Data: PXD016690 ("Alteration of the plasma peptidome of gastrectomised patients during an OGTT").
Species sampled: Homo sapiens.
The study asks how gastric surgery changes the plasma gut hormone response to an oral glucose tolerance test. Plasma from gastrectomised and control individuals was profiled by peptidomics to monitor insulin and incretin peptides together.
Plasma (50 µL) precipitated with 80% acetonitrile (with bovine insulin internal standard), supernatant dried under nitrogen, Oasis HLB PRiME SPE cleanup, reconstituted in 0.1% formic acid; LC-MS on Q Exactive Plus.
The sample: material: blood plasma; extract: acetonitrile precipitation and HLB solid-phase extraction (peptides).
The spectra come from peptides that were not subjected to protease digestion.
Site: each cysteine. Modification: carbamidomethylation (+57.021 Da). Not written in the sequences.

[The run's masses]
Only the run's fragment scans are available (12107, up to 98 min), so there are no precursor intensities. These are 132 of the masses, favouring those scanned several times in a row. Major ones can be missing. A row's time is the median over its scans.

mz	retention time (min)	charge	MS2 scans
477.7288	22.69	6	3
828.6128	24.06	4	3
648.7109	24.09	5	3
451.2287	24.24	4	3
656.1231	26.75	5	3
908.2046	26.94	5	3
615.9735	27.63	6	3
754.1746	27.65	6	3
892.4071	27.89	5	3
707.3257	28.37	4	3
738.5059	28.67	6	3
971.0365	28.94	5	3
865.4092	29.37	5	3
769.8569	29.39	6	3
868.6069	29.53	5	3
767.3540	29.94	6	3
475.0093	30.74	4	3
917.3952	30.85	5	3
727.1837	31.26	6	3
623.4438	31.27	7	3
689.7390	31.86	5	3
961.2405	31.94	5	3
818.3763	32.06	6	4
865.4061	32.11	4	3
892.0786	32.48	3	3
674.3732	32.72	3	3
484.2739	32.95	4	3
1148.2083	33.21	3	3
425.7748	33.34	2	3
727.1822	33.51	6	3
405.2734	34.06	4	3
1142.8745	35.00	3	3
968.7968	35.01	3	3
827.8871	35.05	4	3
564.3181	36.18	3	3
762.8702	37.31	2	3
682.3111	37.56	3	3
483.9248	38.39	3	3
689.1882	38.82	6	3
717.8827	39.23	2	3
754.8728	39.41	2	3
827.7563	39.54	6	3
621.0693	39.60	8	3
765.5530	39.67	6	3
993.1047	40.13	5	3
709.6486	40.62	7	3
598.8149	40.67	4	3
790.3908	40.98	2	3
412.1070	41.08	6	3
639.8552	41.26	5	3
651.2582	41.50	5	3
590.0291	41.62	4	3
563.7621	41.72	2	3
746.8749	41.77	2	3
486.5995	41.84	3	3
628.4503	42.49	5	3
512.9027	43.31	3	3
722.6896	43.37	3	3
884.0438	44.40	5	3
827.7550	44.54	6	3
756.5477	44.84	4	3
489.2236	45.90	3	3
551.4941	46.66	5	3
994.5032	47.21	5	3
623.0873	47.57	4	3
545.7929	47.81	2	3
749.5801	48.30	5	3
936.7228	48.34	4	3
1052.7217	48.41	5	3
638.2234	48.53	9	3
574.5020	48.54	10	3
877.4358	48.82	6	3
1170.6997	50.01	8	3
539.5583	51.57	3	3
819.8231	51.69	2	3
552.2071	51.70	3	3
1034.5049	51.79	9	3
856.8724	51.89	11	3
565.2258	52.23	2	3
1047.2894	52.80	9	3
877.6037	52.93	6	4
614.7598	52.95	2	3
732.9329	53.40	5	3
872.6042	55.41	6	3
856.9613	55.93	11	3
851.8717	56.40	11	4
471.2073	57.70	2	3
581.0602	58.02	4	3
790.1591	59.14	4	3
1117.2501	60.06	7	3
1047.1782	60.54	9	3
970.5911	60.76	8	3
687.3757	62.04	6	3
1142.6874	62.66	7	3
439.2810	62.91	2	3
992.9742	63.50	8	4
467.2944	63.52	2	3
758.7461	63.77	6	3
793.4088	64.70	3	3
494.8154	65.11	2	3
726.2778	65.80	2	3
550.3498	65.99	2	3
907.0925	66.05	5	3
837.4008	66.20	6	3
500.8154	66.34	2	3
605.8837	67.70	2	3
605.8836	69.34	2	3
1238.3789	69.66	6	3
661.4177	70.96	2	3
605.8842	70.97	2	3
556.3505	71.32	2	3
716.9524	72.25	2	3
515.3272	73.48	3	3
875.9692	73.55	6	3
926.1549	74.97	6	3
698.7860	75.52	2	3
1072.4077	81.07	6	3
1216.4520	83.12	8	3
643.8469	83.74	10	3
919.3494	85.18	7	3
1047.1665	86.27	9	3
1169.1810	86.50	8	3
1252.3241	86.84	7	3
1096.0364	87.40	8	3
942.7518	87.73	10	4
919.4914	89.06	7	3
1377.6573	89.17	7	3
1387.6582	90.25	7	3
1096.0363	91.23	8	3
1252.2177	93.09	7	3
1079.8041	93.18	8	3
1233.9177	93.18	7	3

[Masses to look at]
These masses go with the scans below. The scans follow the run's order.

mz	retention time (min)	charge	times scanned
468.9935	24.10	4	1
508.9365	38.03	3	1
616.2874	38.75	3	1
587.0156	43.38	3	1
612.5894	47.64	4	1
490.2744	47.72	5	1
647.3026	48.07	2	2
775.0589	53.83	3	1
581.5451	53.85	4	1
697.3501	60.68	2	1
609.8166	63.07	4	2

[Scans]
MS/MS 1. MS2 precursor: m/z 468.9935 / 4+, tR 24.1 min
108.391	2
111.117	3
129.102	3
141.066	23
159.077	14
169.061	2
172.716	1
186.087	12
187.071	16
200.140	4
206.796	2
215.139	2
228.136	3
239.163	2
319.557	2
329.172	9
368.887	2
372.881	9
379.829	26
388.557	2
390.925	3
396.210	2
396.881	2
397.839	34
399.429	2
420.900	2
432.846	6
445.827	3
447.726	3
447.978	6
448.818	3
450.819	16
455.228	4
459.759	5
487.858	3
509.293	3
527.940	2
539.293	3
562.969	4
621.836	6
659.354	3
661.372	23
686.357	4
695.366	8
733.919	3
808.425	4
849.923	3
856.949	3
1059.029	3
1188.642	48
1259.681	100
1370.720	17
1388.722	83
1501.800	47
Peptide call: ADANLEAGNVKETRASRA, probability 99%
Peak annotations:
y6 661.372
y8^2 459.759
y9^2 509.293
y11 1188.642
y11^3 396.881
y12 1259.681
y13 1388.722
y14 1501.800
y15^2 808.425
y15^3 539.293
y16^3 562.969
b2 187.071
y12-NH3^2 621.836
y13-H2O 1370.720
y13-NH3^2 686.357
b2-H2O 169.061
a2 159.077
int AN 186.087
int NL-CO 200.140
int NL 228.136

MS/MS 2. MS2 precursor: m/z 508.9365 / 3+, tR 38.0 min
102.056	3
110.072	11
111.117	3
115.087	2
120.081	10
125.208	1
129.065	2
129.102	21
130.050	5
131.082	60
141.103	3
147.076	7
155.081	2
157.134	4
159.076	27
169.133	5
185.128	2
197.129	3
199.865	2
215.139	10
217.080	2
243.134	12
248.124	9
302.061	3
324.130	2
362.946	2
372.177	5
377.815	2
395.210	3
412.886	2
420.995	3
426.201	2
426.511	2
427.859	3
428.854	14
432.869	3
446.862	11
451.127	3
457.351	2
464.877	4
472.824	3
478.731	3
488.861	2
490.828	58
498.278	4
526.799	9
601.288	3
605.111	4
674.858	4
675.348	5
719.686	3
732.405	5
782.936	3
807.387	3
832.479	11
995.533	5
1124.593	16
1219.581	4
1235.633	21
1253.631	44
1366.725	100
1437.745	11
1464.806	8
Peptide call: SALEEYTKKLNTQ, probability 99%
Peak annotations:
y1 147.076
y2 248.124
y7 832.479
y8 995.533
y8^2 498.278
y9 1124.593
y10 1253.631
y11 1366.725
y12 1437.745
b2 159.076
y1-H2O 129.065
y1-NH3 130.050
y10-H2O 1235.633
y11-H2O^2 674.858
y11-NH3^2 675.348
a2 131.082
int AL-CO 157.134
int AL 185.128
int LE-CO 215.139
int LE 243.134
int LEE 372.177
Imm-E 102.056

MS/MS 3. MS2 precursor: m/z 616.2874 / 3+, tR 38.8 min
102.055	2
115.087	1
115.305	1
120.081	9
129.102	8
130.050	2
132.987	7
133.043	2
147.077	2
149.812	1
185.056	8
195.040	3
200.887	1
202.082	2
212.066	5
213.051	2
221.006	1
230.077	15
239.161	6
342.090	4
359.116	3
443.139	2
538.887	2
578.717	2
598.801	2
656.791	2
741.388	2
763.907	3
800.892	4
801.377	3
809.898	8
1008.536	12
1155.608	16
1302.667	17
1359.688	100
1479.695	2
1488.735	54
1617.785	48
Peptide call: DNEEGFFSARGHRPLD, probability 90%
Peak annotations:
y9 1008.536
y10 1155.608
y11 1302.667
y12 1359.688
y13 1488.735
y14 1617.785
b2 230.077
b3 359.116
b2-H2O 212.066
b2-NH3 213.051
b3-NH3 342.090
a2 202.082
Imm-E 102.055
Imm-F 120.081

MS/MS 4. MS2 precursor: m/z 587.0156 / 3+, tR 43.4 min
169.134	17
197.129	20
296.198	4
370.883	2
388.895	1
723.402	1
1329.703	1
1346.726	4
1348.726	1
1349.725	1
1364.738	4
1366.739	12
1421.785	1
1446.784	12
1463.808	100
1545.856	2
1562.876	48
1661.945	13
Peptide call: PVVPFQLGRKLYSIAA, probability 60%; else PVVWKLHRALQAQRG, probability 5%; else something else, probability 35%
Peak annotations under the best match:
y13 1463.808
y14 1562.876
y15 1661.945
y12-NH3 1349.725
y13-NH3 1446.784
y13-H2O^2 723.402
y14-NH3 1545.856

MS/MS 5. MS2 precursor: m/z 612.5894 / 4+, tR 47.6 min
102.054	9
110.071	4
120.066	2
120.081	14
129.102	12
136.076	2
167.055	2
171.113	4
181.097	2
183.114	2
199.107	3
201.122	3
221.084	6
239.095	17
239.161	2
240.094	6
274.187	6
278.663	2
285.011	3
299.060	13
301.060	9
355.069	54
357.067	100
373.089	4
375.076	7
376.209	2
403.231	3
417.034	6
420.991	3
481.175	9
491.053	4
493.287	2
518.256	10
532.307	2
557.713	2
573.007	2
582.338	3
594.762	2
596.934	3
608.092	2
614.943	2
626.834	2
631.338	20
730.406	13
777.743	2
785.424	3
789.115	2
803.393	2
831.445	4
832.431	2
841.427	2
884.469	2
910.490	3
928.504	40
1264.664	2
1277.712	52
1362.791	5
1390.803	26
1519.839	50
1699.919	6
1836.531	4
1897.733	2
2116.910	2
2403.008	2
Peptide call: AGKHVPRAVFVDLEPTVIDEVR, probability 99%
Peak annotations:
y2 274.187
y3 403.231
y4 518.256
y5 631.338
y6 730.406
y7 831.445
y8 928.504
b5 493.287
b10^2 532.307
b12 1277.712
b13 1390.803
b14 1519.839
y8-H2O 910.490
b3-H2O^2 120.081
b4-H2O 376.209
b16-H2O 1699.919
a13 1362.791
precursor-H2O^4 608.092
int AV 171.113
int PT-H2O 181.097
int TV-H2O 183.114
int PT 199.107
int TV 201.122
Imm-E 102.054
Imm-H 110.071

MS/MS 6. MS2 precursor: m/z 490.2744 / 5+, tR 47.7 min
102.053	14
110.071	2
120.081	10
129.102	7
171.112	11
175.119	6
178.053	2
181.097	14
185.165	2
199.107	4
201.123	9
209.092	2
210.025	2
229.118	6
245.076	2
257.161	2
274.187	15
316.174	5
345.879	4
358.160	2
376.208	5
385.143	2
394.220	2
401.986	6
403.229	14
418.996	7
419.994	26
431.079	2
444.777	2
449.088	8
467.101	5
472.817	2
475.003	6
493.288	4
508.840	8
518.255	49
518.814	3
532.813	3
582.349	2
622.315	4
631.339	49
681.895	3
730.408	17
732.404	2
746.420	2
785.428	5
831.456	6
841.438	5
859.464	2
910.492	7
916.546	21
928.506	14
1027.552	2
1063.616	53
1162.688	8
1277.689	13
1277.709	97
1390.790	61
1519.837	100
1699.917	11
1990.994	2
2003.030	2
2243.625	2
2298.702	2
The same neutral mass as scan 5, in a different charge state and at about the same time. The peaks in common include that scan's b14, y2, y3, y4, y5, y6, y7 and y8.
Peptide call: AGKHVPRAVFVDLEPTVIDEVR, probability 99%
Peak annotations:
y1 175.119
y2 274.187
y3 403.229
y4 518.255
y5 631.339
y5^2 316.174
y6 730.408
y7 831.456
y8 928.506
b3 257.161
b4 394.220
b5 493.288
b9 916.546
b10 1063.616
b11 1162.688
b12 1277.709
b13 1390.790
b14 1519.837
b16^2 859.464
y8-H2O 910.492
b3-H2O^2 120.081
b4-H2O 376.208
b16-H2O 1699.917
int AV 171.112
int PT-H2O 181.097
int PT 199.107
int TV 201.123
int DL 229.118
int DE 245.076
int DLE 358.160
Imm-E 102.053
Imm-H 110.071

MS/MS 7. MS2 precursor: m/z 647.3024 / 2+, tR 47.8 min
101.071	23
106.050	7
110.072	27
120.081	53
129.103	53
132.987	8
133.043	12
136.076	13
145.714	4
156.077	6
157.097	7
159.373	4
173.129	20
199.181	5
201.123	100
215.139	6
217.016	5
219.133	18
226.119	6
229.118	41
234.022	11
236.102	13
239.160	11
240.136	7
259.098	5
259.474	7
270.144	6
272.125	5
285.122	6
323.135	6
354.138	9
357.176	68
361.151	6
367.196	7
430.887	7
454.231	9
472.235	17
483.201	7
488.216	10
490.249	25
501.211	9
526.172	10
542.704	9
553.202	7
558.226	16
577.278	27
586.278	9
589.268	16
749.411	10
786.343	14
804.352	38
Peptide call: DIQMTQSPSSLS, probability 99%
Peak annotations:
y1 106.050
y2 219.133
y5 490.249
y6 577.278
b2 229.118
b3 357.176
b4 488.216
b5 589.268
b7 804.352
y5-H2O 472.235
b7-H2O 786.343
a2 201.123
int SPS 272.125
int QMT 361.151
Imm-Q 101.071

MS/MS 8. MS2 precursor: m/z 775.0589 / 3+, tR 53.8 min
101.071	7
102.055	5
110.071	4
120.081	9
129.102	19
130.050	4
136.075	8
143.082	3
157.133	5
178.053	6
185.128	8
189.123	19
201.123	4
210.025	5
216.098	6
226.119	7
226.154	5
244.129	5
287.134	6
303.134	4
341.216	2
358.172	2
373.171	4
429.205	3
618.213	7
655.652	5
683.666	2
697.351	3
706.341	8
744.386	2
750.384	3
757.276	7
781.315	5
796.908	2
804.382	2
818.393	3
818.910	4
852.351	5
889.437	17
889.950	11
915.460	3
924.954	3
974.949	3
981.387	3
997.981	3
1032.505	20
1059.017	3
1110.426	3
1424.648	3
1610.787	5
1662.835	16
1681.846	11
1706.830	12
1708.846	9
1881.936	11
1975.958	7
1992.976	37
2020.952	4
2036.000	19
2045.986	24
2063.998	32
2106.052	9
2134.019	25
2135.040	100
Peptide call: DKETCFAEEGKKLVAASQAALG, probability 99%
Peak annotations:
y2 189.123
b2 244.129
b3 373.171
b6 781.315
b7 852.351
b8 981.387
b9 1110.426
b14^2 818.393
b15 1706.830
b16^2 889.437
b18 1992.976
b19 2063.998
b19^2 1032.505
b20 2135.040
b2-H2O 226.119
b18-NH3 1975.958
b19-H2O 2045.986
b20-H2O^2 1059.017
a19 2036.000
int AA 143.082
int AL-CO 157.133
int AL 185.128
int SQ 216.098
int ASQ 287.134
int AASQ 358.172
Imm-Q 101.071
Imm-E 102.055
Imm-F 120.081

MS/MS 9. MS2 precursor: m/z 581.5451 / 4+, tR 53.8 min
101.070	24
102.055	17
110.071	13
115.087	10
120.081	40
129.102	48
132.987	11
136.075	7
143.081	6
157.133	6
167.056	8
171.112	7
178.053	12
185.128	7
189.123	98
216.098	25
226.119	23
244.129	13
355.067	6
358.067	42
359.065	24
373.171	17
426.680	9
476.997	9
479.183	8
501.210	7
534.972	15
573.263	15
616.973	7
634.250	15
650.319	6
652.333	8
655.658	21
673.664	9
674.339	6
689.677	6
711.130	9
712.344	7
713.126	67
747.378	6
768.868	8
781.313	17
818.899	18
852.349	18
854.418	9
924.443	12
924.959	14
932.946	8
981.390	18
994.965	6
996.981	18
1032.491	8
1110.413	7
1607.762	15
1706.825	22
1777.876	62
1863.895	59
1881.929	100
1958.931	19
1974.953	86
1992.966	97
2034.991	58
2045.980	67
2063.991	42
The same neutral mass as scan 8, in a different charge state and at about the same time. Recurring here: scan 8's b7, b8, b9, b15, b18, b19, b19^2 and y2.
Peptide call: DKETCFAEEGKKLVAASQAALG, probability 98%
Peak annotations:
y2 189.123
b2 244.129
b3 373.171
b5 634.250
b6 781.313
b7 852.349
b7^2 426.680
b8 981.390
b9 1110.413
b13^2 768.868
b15 1706.825
b16 1777.876
b17^2 932.946
b18 1992.966
b18^2 996.981
b19 2063.991
b19^2 1032.491
b20^3 712.344
y2-H2O 171.112
b2-H2O 226.119
b17-NH3^2 924.443
b18-H2O 1974.953
b19-H2O 2045.980
int AA-CO 115.087
int AA 143.081
int AL-CO 157.133
int AL 185.128
int SQ 216.098
Imm-Q 101.070
Imm-E 102.055
Imm-F 120.081

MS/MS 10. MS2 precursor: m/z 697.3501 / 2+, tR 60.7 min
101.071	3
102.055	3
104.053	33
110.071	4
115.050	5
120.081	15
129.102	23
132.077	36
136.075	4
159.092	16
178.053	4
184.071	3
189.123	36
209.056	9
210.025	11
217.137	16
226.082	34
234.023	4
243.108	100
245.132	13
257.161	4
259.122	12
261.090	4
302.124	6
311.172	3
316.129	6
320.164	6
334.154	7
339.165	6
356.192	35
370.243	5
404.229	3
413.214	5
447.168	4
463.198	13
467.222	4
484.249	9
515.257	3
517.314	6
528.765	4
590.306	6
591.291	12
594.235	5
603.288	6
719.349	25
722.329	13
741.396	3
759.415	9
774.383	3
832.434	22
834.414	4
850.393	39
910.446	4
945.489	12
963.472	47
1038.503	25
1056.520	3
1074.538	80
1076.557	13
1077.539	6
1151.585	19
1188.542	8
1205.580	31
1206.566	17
Peptide call: NQIGAKFWEMIG, probability 99%
Peak annotations:
y2 189.123
y3 320.164
y7 910.446
y9 1038.503
y10 1151.585
b2 243.108
b3 356.192
b4 413.214
b5 484.249
b7 759.415
b8 945.489
b9 1074.538
b10 1205.580
b10^2 603.288
y8-H2O 963.472
b2-NH3 226.082
b3-NH3 339.165
b5-NH3 467.222
b7-H2O 741.396
b9-H2O 1056.520
b9-H2O^2 528.765
b10-NH3 1188.542
int MI-CO 217.137
int MI 245.132
int GAK 257.161
int EM 261.090
int WE 316.129
int FW 334.154
int IGAK 370.243
int GAKF 404.229
int WEM 447.168
int FWE 463.198
int KFWE 591.291
int FWEM 594.235
Imm-Q 101.071
Imm-E 102.055
Imm-M 104.053
Imm-F 120.081
Imm-W 159.092

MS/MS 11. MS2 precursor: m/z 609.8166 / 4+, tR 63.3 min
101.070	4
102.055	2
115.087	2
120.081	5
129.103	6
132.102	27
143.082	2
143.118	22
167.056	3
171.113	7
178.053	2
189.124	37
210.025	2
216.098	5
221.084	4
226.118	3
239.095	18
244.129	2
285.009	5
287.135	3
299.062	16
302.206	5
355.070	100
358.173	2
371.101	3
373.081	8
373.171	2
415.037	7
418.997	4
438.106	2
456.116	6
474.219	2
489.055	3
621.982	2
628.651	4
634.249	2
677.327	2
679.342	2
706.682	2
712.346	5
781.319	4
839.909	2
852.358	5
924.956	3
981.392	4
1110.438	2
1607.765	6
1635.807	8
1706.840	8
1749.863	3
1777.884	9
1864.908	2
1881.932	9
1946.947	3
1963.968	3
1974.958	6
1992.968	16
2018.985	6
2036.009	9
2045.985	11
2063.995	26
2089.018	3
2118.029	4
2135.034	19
Compared with scan 8, the neutral mass is about 113.08 Da heavier. Shared peaks include scan 8's b6, b7, b8, b9, b15, b18, b19 and b20. Moved by the same mass: scan 8's y2 to 302.206 (y3 here).
Peptide call: DKETCFAEEGKKLVAASQAALGL, probability 99%
Peak annotations:
y1 132.102
y2 189.124
y3 302.206
b2 244.129
b3 373.171
b4 474.219
b5 634.249
b6 781.319
b7 852.358
b8 981.392
b9 1110.438
b14 1635.807
b15 1706.840
b16 1777.884
b17 1864.908
b18 1992.968
b19 2063.995
b20 2135.034
b20^3 712.346
y2-H2O 171.113
b2-H2O 226.118
b18-H2O 1974.958
b19-H2O 2045.985
b20-NH3 2118.029
a19 2036.009
int AA-CO 115.087
int AA 143.082
int SQ 216.098
int ASQ 287.135
int AASQ 358.173
Imm-Q 101.070
Imm-E 102.055
Imm-F 120.081

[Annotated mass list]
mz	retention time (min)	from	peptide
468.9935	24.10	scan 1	ADANLEAGNVKETRASRA
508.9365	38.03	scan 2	SALEEYTKKLNTQ
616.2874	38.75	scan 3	DNEEGFFSARGHRPLD
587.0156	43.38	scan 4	PVVPFQLGRKLYSIAA (uncertain)
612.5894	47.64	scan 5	AGKHVPRAVFVDLEPTVIDEVR
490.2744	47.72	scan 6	AGKHVPRAVFVDLEPTVIDEVR
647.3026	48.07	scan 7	DIQMTQSPSSLS
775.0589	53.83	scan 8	DKETCFAEEGKKLVAASQAALG
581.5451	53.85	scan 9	DKETCFAEEGKKLVAASQAALG
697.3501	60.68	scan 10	NQIGAKFWEMIG
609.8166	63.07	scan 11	DKETCFAEEGKKLVAASQAALGL